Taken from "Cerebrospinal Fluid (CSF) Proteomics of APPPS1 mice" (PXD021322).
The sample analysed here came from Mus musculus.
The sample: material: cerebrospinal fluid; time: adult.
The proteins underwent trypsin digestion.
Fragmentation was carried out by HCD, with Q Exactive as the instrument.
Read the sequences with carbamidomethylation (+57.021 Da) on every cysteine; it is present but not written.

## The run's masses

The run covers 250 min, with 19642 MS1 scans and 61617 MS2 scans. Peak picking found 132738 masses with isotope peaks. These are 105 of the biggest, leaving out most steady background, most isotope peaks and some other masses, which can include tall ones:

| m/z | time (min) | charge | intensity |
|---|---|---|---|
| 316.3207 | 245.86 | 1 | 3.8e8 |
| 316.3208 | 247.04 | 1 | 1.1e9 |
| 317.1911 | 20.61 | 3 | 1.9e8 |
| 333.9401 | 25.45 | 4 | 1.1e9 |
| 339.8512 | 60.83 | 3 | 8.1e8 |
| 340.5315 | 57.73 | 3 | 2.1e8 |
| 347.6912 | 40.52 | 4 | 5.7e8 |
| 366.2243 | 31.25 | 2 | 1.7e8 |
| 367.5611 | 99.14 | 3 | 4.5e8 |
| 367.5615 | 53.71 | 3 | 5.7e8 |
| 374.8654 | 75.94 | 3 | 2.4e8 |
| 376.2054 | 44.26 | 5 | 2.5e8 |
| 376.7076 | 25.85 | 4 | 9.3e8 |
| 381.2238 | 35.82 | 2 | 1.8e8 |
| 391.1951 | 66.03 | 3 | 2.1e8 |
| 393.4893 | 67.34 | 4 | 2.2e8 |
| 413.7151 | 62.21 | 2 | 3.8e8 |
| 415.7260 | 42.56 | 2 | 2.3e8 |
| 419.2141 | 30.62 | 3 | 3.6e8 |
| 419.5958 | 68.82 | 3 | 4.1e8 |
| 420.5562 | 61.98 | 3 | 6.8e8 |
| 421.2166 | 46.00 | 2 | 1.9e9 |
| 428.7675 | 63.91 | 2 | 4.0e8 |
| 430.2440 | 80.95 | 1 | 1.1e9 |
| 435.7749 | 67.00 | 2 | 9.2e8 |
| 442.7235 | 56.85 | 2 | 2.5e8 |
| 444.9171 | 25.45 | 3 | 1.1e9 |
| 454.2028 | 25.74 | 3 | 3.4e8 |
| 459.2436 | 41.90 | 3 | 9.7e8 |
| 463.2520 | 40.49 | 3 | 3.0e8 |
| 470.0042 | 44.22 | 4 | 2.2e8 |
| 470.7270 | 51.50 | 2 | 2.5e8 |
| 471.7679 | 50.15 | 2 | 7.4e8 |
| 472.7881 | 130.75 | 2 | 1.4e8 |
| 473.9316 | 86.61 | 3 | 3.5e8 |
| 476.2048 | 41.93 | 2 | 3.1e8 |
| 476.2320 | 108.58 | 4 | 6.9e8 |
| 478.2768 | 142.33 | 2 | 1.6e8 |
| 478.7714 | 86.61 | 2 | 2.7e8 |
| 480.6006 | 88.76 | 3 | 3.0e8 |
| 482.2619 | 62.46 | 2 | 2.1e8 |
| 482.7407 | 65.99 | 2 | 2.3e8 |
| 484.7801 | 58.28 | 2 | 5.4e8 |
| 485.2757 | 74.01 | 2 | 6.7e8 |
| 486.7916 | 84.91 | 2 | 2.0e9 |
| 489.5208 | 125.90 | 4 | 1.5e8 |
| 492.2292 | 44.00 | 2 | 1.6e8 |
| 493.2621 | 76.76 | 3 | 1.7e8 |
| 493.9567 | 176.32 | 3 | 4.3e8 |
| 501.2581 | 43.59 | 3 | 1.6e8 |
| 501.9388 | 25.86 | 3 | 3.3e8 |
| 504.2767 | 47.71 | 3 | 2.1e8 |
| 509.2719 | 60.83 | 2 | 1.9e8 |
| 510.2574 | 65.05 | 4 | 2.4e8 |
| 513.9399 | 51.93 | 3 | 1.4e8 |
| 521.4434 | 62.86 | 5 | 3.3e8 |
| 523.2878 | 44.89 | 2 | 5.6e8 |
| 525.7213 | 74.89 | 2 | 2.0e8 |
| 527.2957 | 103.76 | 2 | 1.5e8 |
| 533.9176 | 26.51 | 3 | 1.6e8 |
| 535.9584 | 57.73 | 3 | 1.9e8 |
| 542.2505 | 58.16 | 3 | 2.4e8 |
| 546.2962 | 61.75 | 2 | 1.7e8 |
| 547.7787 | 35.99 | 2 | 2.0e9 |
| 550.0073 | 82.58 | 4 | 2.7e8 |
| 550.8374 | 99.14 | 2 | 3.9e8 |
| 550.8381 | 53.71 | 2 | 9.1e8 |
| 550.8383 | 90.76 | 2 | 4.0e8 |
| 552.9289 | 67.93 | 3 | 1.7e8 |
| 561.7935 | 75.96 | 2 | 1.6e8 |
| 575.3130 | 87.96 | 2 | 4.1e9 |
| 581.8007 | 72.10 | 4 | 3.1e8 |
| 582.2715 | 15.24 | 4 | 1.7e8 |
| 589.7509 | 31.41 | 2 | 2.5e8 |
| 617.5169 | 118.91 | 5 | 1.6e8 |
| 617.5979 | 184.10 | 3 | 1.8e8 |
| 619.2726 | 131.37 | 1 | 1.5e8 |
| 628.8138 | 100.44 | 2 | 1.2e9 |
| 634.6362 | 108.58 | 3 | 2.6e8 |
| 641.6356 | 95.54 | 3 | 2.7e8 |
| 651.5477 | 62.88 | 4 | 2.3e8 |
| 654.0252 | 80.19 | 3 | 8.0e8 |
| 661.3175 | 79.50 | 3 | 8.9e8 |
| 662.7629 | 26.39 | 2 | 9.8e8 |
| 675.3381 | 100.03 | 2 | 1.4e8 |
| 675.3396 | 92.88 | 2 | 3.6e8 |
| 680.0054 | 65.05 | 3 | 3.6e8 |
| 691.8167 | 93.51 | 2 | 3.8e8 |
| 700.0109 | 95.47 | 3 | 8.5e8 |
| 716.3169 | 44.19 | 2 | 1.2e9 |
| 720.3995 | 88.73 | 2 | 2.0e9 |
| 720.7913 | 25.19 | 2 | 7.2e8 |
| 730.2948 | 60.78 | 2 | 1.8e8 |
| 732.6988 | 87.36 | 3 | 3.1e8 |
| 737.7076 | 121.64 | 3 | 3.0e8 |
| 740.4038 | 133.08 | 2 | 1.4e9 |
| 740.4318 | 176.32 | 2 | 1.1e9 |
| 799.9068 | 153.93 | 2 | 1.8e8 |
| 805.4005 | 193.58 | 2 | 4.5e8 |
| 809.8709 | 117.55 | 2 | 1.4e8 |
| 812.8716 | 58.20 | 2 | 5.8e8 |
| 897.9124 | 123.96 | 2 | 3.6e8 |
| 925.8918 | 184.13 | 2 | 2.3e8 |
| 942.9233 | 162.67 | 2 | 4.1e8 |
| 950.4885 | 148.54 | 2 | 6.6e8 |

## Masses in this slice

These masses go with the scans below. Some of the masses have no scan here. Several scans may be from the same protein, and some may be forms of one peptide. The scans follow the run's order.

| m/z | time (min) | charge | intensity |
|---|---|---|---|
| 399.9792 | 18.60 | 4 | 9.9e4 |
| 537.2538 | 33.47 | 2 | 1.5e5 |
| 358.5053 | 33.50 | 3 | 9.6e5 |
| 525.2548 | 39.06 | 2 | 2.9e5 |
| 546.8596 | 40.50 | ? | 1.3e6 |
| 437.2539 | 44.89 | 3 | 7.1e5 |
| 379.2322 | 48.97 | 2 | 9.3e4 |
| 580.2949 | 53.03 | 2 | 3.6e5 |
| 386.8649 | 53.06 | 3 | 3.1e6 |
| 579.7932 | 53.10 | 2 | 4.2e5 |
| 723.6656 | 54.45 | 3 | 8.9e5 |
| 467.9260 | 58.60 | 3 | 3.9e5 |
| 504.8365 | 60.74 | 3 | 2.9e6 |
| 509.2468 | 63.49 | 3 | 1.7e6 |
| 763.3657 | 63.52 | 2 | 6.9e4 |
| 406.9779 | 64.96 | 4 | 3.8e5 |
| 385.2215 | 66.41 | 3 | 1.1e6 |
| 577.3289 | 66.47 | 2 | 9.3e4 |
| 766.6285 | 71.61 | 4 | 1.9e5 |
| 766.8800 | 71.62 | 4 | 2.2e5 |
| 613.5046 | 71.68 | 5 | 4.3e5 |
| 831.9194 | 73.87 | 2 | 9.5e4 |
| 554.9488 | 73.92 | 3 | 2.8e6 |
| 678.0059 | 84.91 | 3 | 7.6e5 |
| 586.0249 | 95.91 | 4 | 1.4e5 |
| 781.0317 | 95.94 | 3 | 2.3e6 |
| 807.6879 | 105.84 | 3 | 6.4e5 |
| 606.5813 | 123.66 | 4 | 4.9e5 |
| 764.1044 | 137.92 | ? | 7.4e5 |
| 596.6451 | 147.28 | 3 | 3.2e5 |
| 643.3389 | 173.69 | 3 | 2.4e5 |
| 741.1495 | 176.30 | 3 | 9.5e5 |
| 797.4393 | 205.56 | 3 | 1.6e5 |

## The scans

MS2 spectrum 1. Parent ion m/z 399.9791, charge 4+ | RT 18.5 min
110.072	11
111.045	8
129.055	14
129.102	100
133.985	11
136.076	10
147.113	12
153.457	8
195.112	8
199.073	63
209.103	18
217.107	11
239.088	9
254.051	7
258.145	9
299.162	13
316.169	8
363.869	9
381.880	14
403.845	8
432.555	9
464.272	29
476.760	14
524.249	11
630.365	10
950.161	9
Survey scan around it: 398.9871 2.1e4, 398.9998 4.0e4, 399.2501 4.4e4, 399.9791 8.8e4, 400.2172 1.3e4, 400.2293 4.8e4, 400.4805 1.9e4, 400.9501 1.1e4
Assignments: none made
Peptide candidates: none found

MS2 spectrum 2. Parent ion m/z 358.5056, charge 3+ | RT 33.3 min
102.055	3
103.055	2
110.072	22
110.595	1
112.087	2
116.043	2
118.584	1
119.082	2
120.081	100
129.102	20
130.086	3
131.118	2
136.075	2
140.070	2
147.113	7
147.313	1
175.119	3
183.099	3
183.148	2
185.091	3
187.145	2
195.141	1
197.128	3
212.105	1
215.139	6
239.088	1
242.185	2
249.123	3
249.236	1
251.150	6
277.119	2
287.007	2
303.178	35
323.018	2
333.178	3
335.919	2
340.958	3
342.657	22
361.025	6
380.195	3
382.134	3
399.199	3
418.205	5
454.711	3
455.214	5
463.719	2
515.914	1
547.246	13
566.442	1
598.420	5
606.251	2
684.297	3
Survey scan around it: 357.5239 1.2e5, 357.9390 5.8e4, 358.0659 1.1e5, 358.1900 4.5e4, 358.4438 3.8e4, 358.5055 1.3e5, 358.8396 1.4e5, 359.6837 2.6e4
Assignments:
  102.055 immonium E
  110.072 immonium H
  112.087 immonium R-17
  120.081 immonium F
  175.119 y1
  249.123 a2
  251.150 internal LH
  277.119 b2
  303.178 y2
  342.657 y5(2+)
  380.195 internal ELH
  382.134 internal HED
  399.199 y6(2+)
  418.205 y3
  454.711 y7-18(2+)
  463.719 y7(2+)
  547.246 y4
Peptide candidates:
  FELHEDQR (99%)

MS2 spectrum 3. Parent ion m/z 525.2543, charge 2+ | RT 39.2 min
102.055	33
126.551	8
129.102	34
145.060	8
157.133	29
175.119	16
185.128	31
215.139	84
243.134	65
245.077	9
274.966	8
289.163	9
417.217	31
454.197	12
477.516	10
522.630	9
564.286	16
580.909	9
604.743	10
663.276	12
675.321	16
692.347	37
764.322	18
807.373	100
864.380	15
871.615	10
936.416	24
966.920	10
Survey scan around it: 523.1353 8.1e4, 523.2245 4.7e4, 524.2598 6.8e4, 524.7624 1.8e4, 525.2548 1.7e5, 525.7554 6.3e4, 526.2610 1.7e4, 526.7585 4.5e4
Assignments:
  102.055 immonium E
  175.119 y1
  215.139 a2
  243.134 b2
  245.077 internal ED
  289.163 y2
  417.217 y3
  564.286 y4
  675.321 y5-17
  692.347 y5
  807.373 y6
  936.416 y7
Peptide candidates:
  LEDQFQNR (99%)

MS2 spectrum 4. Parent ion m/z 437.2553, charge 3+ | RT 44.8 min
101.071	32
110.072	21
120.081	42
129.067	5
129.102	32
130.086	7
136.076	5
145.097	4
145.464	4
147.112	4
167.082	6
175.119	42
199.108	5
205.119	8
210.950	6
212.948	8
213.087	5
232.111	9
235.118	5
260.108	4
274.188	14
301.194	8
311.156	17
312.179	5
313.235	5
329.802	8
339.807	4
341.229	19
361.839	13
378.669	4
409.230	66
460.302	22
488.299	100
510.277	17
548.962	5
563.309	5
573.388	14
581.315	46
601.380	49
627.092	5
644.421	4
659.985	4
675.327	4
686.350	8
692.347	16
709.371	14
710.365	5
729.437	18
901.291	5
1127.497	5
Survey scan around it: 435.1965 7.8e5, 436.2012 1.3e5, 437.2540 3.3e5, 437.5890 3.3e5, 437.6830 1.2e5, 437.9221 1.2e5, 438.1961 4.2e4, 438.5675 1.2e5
Assignments:
  101.071 immonium Q
  110.072 immonium H
  120.081 immonium F
  175.119 y1
  199.108 internal TP
  205.119 y3(2+)
  235.118 internal PH
  301.194 b5(2+)
  312.179 y2
  313.235 a3
  341.229 b3
  409.230 y3
  460.302 a4
  488.299 b4
  510.277 y4
  563.309 y5-18
  573.388 a5
  581.315 y5
  601.380 b5
  692.347 y6-17
  709.371 y6
  729.437 b6
Peptide candidates:
  RALFLQATPHR (99%)

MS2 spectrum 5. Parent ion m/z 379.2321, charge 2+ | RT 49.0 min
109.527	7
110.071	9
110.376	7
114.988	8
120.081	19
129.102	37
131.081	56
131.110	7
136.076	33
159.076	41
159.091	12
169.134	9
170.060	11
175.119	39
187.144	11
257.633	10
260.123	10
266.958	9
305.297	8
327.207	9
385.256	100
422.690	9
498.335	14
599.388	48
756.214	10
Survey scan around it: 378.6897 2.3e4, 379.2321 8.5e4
Assignments:
  131.081 a2
  159.076 b2
  175.119 y1
  260.123 b3
  327.207 y6-17(2+)
  385.256 y3
  498.335 y4
  599.388 y5
Peptide candidates:
  SATLPIR (95%)

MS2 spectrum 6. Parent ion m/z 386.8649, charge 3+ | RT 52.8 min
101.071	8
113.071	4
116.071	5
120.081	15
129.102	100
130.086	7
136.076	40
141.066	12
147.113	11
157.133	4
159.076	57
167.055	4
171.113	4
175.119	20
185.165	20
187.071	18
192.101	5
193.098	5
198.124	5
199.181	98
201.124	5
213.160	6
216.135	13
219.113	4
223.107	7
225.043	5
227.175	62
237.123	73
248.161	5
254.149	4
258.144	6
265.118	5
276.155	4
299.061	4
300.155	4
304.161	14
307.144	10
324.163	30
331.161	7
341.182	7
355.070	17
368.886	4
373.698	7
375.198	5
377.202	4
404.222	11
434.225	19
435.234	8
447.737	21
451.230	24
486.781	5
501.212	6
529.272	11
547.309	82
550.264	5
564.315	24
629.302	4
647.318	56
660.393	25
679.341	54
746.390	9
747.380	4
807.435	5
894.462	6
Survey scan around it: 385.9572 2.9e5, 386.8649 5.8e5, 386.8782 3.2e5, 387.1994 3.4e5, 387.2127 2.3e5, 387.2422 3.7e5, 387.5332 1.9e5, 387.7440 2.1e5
Assignments:
  120.081 immonium F
  136.076 immonium Y
  175.119 y1
  237.123 a2
  265.118 b2
  304.161 y2
  331.161 internal SKD
  404.222 y6(2+)
  447.737 y7(2+)
  451.230 y3
  529.272 y8(2+)
  564.315 y4
  679.341 y5
  807.435 y6
  894.462 y7
Peptide candidates:
  TYSKDLFER (99%)

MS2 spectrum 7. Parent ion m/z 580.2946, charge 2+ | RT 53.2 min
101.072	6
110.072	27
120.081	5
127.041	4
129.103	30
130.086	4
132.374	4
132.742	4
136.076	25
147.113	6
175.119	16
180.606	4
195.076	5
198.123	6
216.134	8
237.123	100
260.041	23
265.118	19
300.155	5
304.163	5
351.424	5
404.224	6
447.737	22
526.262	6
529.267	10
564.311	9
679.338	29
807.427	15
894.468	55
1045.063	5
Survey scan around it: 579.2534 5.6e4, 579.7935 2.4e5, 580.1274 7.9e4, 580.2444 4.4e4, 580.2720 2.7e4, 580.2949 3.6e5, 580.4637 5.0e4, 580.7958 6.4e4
Assignments:
  120.081 immonium F
  136.076 immonium Y
  175.119 y1
  198.123 internal SK-18
  216.134 internal SK
  237.123 a2
  265.118 b2
  304.163 y2
  404.224 y6(2+)
  447.737 y7(2+)
  529.267 y8(2+)
  564.311 y4
  679.338 y5
  807.427 y6
  894.468 y7
Peptide candidates:
  TYSKDLFER at M+1 (99%)

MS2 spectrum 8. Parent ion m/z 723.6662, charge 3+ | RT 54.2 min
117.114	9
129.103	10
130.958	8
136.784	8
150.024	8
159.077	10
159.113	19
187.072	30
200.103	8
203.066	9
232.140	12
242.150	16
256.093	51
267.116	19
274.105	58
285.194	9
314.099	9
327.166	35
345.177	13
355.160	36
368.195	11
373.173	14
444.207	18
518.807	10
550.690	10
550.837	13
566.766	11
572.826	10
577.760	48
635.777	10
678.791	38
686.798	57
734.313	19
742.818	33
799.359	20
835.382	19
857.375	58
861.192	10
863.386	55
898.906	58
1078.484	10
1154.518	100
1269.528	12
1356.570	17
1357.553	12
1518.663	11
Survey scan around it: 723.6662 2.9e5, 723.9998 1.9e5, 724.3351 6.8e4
Assignments:
  159.077 a2
  187.072 b2
  200.103 internal AGA
  203.066 internal DS
  232.140 y2
  242.150 internal IQ
  256.093 b3-18
  274.105 b3
  345.177 a4
  355.160 b4-18
  373.173 b4
  444.207 b5
  577.760 y11(2+)
  678.791 y13(2+)
  734.313 y14-17(2+)
  742.818 y14(2+)
  799.359 y15(2+)
  857.375 y8
  863.386 y17(2+)
  898.906 y18(2+)
  1154.518 y11
  1269.528 y12
  1356.570 y13
Peptide candidates:
  ADSVAGAIQSDPAEGSQESHGR (99%)

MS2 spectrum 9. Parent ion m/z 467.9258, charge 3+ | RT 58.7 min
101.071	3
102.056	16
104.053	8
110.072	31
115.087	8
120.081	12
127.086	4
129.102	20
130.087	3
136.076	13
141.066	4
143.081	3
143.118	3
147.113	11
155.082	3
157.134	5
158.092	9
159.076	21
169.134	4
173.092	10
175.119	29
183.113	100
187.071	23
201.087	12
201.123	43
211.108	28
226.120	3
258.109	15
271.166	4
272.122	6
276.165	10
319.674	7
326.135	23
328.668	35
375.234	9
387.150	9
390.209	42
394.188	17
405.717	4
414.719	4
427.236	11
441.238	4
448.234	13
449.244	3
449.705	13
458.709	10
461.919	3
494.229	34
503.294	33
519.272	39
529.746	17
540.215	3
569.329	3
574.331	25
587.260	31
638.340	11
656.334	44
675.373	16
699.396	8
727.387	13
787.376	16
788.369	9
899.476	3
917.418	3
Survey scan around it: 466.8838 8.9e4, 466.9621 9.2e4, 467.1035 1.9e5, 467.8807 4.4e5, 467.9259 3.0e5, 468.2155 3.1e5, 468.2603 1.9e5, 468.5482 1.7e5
Assignments:
  101.071 immonium Q
  120.081 immonium F
  158.092 y1-17
  175.119 y1
  319.674 b6-18(2+)
  390.209 y3
  405.717 b8-18(2+)
  414.719 b8(2+)
  441.238 b9-18(2+)
  461.919 p-18(3+)
  503.294 y4
  569.329 b5
  574.331 y5
  638.340 b6-18
  675.373 y6
  699.396 a7
  727.387 b7
  899.476 b9
Peptide candidates:
  APRPFSATALSQR (99%)
Likely also present: EVDAAEMHAICR (3+), giving y3 448.234, y4 519.272, y5 656.334, y6 787.376

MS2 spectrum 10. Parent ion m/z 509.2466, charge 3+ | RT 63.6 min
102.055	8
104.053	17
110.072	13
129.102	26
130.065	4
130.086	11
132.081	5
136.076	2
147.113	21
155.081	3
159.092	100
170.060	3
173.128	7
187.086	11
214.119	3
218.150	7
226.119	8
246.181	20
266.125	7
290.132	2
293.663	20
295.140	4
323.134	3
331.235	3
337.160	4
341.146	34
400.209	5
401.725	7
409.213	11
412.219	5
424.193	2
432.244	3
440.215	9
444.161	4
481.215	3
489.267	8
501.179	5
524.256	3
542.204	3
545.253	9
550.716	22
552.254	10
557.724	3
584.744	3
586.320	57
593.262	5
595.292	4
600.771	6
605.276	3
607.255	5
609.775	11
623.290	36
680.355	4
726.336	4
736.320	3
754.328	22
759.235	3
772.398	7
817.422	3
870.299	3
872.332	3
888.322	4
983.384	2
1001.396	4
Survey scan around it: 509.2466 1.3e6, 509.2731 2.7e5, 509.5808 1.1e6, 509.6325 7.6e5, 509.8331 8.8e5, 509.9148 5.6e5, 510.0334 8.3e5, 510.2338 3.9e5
Assignments:
  104.053 immonium M
  110.072 immonium H
  129.102 y1-18
  130.086 y1-17
  147.113 y1
  155.081 internal PG
  159.092 immonium W
  226.119 internal PGA
  246.181 y2
  266.125 b3
  293.663 y6(2+)
  337.160 b4
  341.146 internal PGAD
  424.193 b5
  432.244 y4
  440.215 internal PGADV
  481.215 b6
  489.267 y5
  524.256 a7
  552.254 b7
  586.320 y6
  595.292 y12(2+)
  605.276 b8-18
  623.290 b8
  726.336 a9
  736.320 b9-18
  754.328 b9
  772.398 y7
Peptide candidates:
  AGHASGAAMWPGADVK (99%)

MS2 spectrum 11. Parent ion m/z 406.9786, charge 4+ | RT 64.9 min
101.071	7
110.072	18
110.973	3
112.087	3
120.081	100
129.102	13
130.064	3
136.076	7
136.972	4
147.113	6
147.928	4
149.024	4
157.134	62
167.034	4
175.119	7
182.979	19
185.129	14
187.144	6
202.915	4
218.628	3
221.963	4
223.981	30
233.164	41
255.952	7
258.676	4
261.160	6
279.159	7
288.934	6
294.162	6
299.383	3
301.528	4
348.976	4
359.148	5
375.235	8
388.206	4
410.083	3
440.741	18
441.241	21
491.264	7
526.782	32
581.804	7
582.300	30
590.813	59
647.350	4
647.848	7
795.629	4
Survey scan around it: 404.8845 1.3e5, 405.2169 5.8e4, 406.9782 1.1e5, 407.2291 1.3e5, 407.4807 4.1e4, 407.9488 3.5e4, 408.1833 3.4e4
Assignments:
  101.071 immonium Q
  110.072 immonium H
  112.087 immonium R-17
  120.081 immonium F
  157.134 a2
  175.119 y1
  185.129 b2
  233.164 internal LF-28
  261.160 internal LF
  294.162 y7(3+)
  375.235 y3
  440.741 y7(2+)
  491.264 y8(2+)
  526.782 y9(2+)
  581.804 y10-18(2+)
  582.300 y10-17(2+)
  590.813 y10(2+)
  647.350 y11(2+)
  647.848 y11(2+) isotope
Peptide candidates:
  ALFLQATPHRDISR (99%)

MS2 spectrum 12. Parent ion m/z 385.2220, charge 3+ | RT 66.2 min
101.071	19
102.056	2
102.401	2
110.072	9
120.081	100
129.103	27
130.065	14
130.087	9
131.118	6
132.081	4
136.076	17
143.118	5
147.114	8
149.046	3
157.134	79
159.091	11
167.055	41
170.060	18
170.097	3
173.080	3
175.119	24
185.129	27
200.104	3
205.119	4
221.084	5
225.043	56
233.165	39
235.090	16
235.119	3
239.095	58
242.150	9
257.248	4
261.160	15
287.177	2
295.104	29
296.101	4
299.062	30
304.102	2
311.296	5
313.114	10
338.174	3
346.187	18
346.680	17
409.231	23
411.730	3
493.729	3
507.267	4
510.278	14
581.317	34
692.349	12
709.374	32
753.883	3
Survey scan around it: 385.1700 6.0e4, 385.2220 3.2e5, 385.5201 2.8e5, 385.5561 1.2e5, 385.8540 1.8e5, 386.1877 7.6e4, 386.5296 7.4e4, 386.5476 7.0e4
Compared with scan 4, this peptide measures about 156.10 Da lighter. Shared peaks include that scan's y1, y3, y3(2+), y4, y5 and y6. Moved by the same mass: that scan's b3 to 185.129 (b2 here).
Assignments:
  101.071 immonium Q
  110.072 immonium H
  120.081 immonium F
  157.134 a2
  175.119 y1
  185.129 b2
  200.104 internal QA
  205.119 y3(2+)
  233.165 internal LF-28
  235.119 internal PH
  242.150 internal LQ
  261.160 internal LF
  346.187 y6-18(2+)
  346.680 y6-17(2+)
  409.231 y3
  411.730 y7(2+)
  510.278 y4
  581.317 y5
  692.349 y6-17
  709.374 y6
Peptide candidates:
  ALFLQATPHR (99%)

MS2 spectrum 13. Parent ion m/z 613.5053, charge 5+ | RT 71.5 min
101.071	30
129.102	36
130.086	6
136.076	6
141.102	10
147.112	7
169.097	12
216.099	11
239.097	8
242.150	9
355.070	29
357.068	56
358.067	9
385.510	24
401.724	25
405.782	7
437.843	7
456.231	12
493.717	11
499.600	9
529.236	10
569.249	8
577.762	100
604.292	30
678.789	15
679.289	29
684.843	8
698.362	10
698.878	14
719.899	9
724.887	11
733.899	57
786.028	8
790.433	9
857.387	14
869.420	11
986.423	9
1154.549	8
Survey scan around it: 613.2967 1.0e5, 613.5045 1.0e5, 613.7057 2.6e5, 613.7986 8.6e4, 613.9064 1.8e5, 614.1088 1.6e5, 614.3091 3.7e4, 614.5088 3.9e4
Relative to scan 8, this peptide measures about 894.51 Da heavier. Shared peaks include that scan's y8, y11(2+) and y13(2+).
Assignments:
  101.071 immonium Q
  141.102 internal PA-28
  169.097 internal PA
  216.099 internal QS
  242.150 internal IQ
  385.510 y11(3+)
  456.231 y4
  493.717 y9(2+)
  529.236 y10(2+)
  569.249 y11-17(2+)
  577.762 y11(2+)
  678.789 y13(2+)
  724.887 b15-18(2+)
  733.899 b15(2+)
  790.433 b16(2+)
  857.387 y8
  986.423 y9
Peptide candidates:
  LGPLKEEKADSVAGAIQSDPAEGSQESHGR (90%)

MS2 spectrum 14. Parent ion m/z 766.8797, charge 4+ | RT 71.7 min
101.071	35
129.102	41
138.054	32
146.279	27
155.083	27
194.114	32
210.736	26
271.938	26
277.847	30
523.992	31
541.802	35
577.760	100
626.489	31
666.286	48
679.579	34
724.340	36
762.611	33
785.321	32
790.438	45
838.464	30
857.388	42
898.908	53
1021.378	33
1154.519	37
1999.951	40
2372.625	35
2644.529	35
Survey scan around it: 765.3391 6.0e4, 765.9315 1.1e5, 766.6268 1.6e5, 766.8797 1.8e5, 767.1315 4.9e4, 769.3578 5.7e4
Assignments:
  101.071 immonium Q
  577.760 y11(2+)
  790.438 b16(2+)
  857.388 y8
  898.908 y18(2+)
  1154.519 y11
Peptide candidates:
  LGPLKEEKADSVAGAIQSDPAEGSQESHGR at M+1 (60%)

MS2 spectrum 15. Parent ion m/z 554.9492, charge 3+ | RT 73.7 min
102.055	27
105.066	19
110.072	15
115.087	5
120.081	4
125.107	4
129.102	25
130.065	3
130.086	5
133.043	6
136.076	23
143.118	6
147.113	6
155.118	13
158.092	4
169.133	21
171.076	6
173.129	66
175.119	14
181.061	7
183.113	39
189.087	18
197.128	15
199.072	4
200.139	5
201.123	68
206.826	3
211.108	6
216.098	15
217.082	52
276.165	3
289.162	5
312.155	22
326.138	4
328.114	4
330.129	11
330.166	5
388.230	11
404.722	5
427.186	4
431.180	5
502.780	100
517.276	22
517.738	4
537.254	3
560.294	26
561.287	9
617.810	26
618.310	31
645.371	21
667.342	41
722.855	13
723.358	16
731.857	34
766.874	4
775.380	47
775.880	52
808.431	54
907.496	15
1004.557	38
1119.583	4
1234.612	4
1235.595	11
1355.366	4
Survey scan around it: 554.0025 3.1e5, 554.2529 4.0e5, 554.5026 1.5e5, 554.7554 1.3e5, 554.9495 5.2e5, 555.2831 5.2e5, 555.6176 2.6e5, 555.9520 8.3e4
Assignments:
  102.055 immonium E
  136.076 immonium Y
  158.092 y1-17
  169.133 internal PV-28
  173.129 a2
  175.119 y1
  183.113 b2-18
  189.087 internal SE-28
  197.128 internal PV
  199.072 internal SE-18
  201.123 b2
  217.082 internal SE
  289.162 y2
  312.155 b3-18
  328.114 internal DDP
  330.129 internal VDD
  330.166 b3
  388.230 y3
  404.722 y6(2+)
  427.186 internal VDDP
  431.180 internal SEVD
  502.780 y8(2+)
  517.276 y4
  560.294 y9(2+)
  617.810 y10(2+)
  618.310 y10(2+) isotope
  645.371 y5
  667.342 y11(2+)
  722.855 y12-18(2+)
  723.358 y12-17(2+)
  731.857 y12(2+)
  766.874 y13-17(2+)
  775.380 y13(2+)
  775.880 y13(2+) isotope
  808.431 y6
  907.496 y7
  1004.557 y8
  1119.583 y9
  1234.612 y10
Peptide candidates:
  LSEVDDPVYKEVNR (99%)

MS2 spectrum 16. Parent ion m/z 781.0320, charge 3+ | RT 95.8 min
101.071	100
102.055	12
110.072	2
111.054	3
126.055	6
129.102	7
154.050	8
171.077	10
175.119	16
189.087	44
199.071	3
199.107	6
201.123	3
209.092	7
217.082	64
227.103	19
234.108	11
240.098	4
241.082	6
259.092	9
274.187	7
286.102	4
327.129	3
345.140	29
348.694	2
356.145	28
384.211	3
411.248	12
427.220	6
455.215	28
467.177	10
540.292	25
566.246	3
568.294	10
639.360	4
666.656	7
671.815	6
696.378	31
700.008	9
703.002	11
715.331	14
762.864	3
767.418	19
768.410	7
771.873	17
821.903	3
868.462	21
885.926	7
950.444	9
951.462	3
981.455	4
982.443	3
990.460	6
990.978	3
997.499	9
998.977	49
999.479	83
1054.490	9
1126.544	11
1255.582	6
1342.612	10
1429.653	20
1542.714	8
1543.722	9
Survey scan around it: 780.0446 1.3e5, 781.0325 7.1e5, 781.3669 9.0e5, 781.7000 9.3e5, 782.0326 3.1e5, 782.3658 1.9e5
Assignments:
  101.071 immonium Q
  102.055 immonium E
  110.072 immonium H
  175.119 y1
  189.087 a2
  199.071 b2-18
  199.107 internal PE-28
  201.123 internal LS
  209.092 internal PE-18
  217.082 b2
  227.103 internal PE
  241.082 internal EE-18
  259.092 internal EE
  274.187 y2
  327.129 b3-18
  345.140 b3
  348.694 y6(2+)
  356.145 internal PEE
  384.211 y7(2+)
  411.248 y3
  455.215 internal PEEV
  540.292 y4
  568.294 internal PEEVL
  639.360 y5
  671.815 y12(2+)
  696.378 y6
  715.331 y13(2+)
  762.864 y14-18(2+)
  767.418 y7
  771.873 y14(2+)
  868.462 y8
  885.926 y16(2+)
  950.444 y17(2+)
  981.455 b9-18
  982.443 b9-17
  990.460 y18-17(2+)
  997.499 y9
  998.977 y18(2+)
  999.479 b9
  1054.490 y19-17(2+)
  1126.544 y10
  1255.582 y11
  1342.612 y12
  1429.653 y13
  1542.714 y14
  1543.722 y14 isotope
Peptide candidates:
  SEQPEEVLSSEEETAGVEHVR (99%)

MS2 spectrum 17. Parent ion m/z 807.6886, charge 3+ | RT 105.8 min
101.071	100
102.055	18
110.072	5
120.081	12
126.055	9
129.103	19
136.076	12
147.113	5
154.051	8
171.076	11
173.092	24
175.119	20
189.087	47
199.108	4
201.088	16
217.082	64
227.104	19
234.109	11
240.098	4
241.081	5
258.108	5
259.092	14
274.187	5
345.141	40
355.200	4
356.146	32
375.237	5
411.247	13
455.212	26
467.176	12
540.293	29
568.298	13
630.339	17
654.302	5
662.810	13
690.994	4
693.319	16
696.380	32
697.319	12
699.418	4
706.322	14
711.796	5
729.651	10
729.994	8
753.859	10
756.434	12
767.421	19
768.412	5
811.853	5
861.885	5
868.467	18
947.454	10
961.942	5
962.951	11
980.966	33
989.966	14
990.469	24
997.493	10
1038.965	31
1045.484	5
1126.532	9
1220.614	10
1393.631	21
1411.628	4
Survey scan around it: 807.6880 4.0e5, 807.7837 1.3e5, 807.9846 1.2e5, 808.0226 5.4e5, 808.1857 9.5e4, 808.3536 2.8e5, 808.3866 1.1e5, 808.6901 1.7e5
Compared with scan 16, the neutral mass is about 79.97 Da heavier. Recurring here: scan 16's y2, y3, y4, y6, y7, y8, y9 and y10. Moved by the same mass, divided by the ion's charge: that scan's y12(2+) to 711.796, y14(2+) to 811.853, y18(2+) to 1038.965.
Assignments:
  101.071 immonium Q
  102.055 immonium E
  110.072 immonium H
  175.119 y1
  189.087 a2
  217.082 b2
  274.187 y2
  345.141 b3
  356.146 internal PEE
  411.247 y3
  455.212 internal PEEV
  540.293 y4
  568.298 internal PEEVL
  662.810 y12-98(2+)
  696.380 y6
  706.322 y13-98(2+)
  711.796 y12(2+)
  767.421 y7
  811.853 y14(2+)
  868.467 y8
  989.966 y18-98(2+)
  990.469 y18-98(2+) isotope
  997.493 y9
  1038.965 y18(2+)
  1126.532 y10
  1411.628 y13-98
Peptide candidates:
  SEQPEEVLSS(ph)EEETAGVEHVR (95%)

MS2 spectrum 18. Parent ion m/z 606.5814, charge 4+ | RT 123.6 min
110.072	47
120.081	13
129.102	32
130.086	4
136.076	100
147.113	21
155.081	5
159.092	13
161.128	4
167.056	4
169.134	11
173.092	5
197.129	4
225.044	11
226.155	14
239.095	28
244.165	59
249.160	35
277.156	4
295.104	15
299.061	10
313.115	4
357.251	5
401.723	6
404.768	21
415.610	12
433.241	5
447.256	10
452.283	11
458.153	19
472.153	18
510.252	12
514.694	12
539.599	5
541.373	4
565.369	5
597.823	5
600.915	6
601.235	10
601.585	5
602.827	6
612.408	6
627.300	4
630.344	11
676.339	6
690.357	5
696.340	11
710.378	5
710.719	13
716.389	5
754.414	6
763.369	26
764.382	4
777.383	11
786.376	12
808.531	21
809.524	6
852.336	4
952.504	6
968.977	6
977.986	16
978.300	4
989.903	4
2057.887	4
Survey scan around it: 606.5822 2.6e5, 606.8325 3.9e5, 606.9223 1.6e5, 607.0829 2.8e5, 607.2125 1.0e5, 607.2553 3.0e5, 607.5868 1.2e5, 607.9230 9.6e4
Assignments:
  110.072 immonium H
  129.102 y1-18
  130.086 y1-17
  136.076 immonium Y
  147.113 y1
  169.134 internal PV-28
  197.129 internal PV
  226.155 y2-18
  244.165 y2
  249.160 a2
  277.156 b2
  357.251 y3
  404.768 y8(2+)
  452.283 internal PVAAI
  510.252 b12(3+)
  541.373 y5
  565.369 internal PVAAIL
  612.408 y6
  696.340 b11(2+)
  716.389 y19(3+)
  786.376 b6
  808.531 y8
  968.977 b17-17(2+)
Peptide candidates:
  YLDKEHYTLIDHSPVAAILPK (99%)

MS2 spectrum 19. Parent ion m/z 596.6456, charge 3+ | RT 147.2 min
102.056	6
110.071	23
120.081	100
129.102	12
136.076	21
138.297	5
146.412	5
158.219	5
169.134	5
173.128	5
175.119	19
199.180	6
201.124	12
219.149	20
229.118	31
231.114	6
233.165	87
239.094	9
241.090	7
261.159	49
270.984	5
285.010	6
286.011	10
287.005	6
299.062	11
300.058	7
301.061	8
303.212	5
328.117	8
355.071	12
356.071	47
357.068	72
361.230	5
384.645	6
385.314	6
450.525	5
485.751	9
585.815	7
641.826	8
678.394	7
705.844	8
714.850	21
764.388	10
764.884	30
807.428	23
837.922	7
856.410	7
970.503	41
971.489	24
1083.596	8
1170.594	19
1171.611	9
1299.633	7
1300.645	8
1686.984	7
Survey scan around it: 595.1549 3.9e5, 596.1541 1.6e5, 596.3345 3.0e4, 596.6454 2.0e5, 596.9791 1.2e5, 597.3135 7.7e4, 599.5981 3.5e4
Assignments:
  102.056 immonium E
  120.081 immonium F
  136.076 immonium Y
  173.128 internal SI-28
  175.119 y1
  201.124 internal SI
  229.118 internal VE
  233.165 a2
  261.159 b2
  303.212 y2
  485.751 y7(2+)
  585.815 y9(2+)
  641.826 y10-17(2+)
  678.394 y5
  705.844 y11-18(2+)
  714.850 y11(2+)
  764.388 y12(2+)
  807.428 y6
  837.922 y13(2+)
  970.503 y7
  1083.596 y8
  1170.594 y9
  1299.633 y10
  1300.645 y10 isotope
Peptide candidates:
  IFVEESIYEEFVKR (99%)

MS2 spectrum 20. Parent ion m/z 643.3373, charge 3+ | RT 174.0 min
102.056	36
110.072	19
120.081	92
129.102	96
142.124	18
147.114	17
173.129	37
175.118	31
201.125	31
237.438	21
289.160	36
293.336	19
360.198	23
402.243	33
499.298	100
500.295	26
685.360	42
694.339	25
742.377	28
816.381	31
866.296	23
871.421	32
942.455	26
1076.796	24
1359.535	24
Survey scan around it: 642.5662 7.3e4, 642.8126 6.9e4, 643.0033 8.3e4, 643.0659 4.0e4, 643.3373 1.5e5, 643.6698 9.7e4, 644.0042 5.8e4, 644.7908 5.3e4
Assignments:
  102.056 immonium E
  175.118 y1
  289.160 y3
  360.198 y4
  685.360 y7
  742.377 y8
  871.421 y9
  942.455 y10
Peptide candidates:
  MTGNLELLLAEGPDLAGGR at M+1 (90%)

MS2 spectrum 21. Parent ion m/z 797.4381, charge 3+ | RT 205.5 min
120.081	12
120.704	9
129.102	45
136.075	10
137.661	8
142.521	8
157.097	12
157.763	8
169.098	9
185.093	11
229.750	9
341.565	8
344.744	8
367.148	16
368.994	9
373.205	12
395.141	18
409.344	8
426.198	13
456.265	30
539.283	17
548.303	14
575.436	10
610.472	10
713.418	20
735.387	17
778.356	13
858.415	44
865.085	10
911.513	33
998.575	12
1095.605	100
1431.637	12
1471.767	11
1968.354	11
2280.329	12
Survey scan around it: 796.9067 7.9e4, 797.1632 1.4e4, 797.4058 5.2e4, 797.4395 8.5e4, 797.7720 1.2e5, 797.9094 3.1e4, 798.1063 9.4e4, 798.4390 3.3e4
Assignments:
  129.102 y1-18
  426.198 b5
  456.265 y8(2+)
  539.283 b6
  548.303 y10(2+)
  713.418 y6
  911.513 y8
  1095.605 y10
Peptide candidates:
  ADPAALMASLQLLPSPTPNLEIK (60%)

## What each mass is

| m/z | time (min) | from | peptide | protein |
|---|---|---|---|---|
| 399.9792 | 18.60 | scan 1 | unlabelled | - |
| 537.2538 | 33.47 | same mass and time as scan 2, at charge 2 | FELHEDQR | Metrn |
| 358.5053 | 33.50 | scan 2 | FELHEDQR | Metrn |
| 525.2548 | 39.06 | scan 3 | LEDQFQNR | Ptprn2 |
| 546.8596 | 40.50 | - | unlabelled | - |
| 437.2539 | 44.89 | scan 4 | RALFLQATPHR | Metrn |
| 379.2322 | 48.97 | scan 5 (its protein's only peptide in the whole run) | SATLPIR | Pcdhgc3 (rests on one peptide) |
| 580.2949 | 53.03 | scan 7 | TYSKDLFER at M+1 | Ptprn2 |
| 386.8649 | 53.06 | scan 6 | TYSKDLFER | Ptprn2 |
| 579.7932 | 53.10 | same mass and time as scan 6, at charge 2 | TYSKDLFER | Ptprn2 |
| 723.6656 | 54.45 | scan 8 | ADSVAGAIQSDPAEGSQESHGR | Ptprn2 |
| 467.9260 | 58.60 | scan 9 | APRPFSATALSQR | Ptprn2 |
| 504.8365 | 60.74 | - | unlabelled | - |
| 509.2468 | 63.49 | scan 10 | AGHASGAAMWPGADVK | Enpp5 |
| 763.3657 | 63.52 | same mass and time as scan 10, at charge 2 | AGHASGAAMWPGADVK | Enpp5 |
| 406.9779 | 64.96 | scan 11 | ALFLQATPHRDISR | Metrn |
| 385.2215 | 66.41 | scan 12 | ALFLQATPHR | Metrn |
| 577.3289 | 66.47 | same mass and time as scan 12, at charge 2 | ALFLQATPHR | Metrn |
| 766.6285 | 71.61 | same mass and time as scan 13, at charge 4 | LGPLKEEKADSVAGAIQSDPAEGSQESHGR | Ptprn2 |
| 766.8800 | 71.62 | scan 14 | LGPLKEEKADSVAGAIQSDPAEGSQESHGR at M+1 (uncertain) | Ptprn2, if the peptide is right |
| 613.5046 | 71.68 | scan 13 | LGPLKEEKADSVAGAIQSDPAEGSQESHGR | Ptprn2 |
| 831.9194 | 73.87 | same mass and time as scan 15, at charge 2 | LSEVDDPVYKEVNR | Ptprn2 |
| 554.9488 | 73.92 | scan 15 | LSEVDDPVYKEVNR | Ptprn2 |
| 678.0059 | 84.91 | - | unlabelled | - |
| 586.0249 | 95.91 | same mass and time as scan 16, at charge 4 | SEQPEEVLSSEEETAGVEHVR | Ptprn2 |
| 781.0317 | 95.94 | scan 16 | SEQPEEVLSSEEETAGVEHVR | Ptprn2 |
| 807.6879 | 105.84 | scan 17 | SEQPEEVLSS(ph)EEETAGVEHVR | Ptprn2 |
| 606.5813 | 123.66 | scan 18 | YLDKEHYTLIDHSPVAAILPK | Enpp5 |
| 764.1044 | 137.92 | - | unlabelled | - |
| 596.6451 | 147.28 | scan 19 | IFVEESIYEEFVKR | Aldh1a2 |
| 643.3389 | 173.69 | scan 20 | MTGNLELLLAEGPDLAGGR at M+1 | Metrn |
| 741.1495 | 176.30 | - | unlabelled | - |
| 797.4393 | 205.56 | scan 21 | ADPAALMASLQLLPSPTPNLEIK (uncertain) | Aldh1a2, if the peptide is right |

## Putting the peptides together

- Scans 2, 4, 11, 12 and 20: 5 peptides of Meteorin (Metrn, Q8C1Q4). These scans cover residues 97-115, 125-139 and 146-153 of its 291 residues.
- Scans 3, 6, 7, 8, 9, 13, 15, 16 and 17: 7 peptides of Receptor-type tyrosine-protein phosphatase N2 (Ptprn2, P80560). These scans cover residues 268-280, 316-345, 367-380, 414-434, 437-445 and 456-463 of its 1001 residues. Scan 14 may belong here too.
- Scans 10 and 18: 2 peptides of Ectonucleotide pyrophosphatase/phosphodiesterase family member 5 (Enpp5, Q9EQG7). These scans cover residues 130-145 and 255-275 of its 477 residues.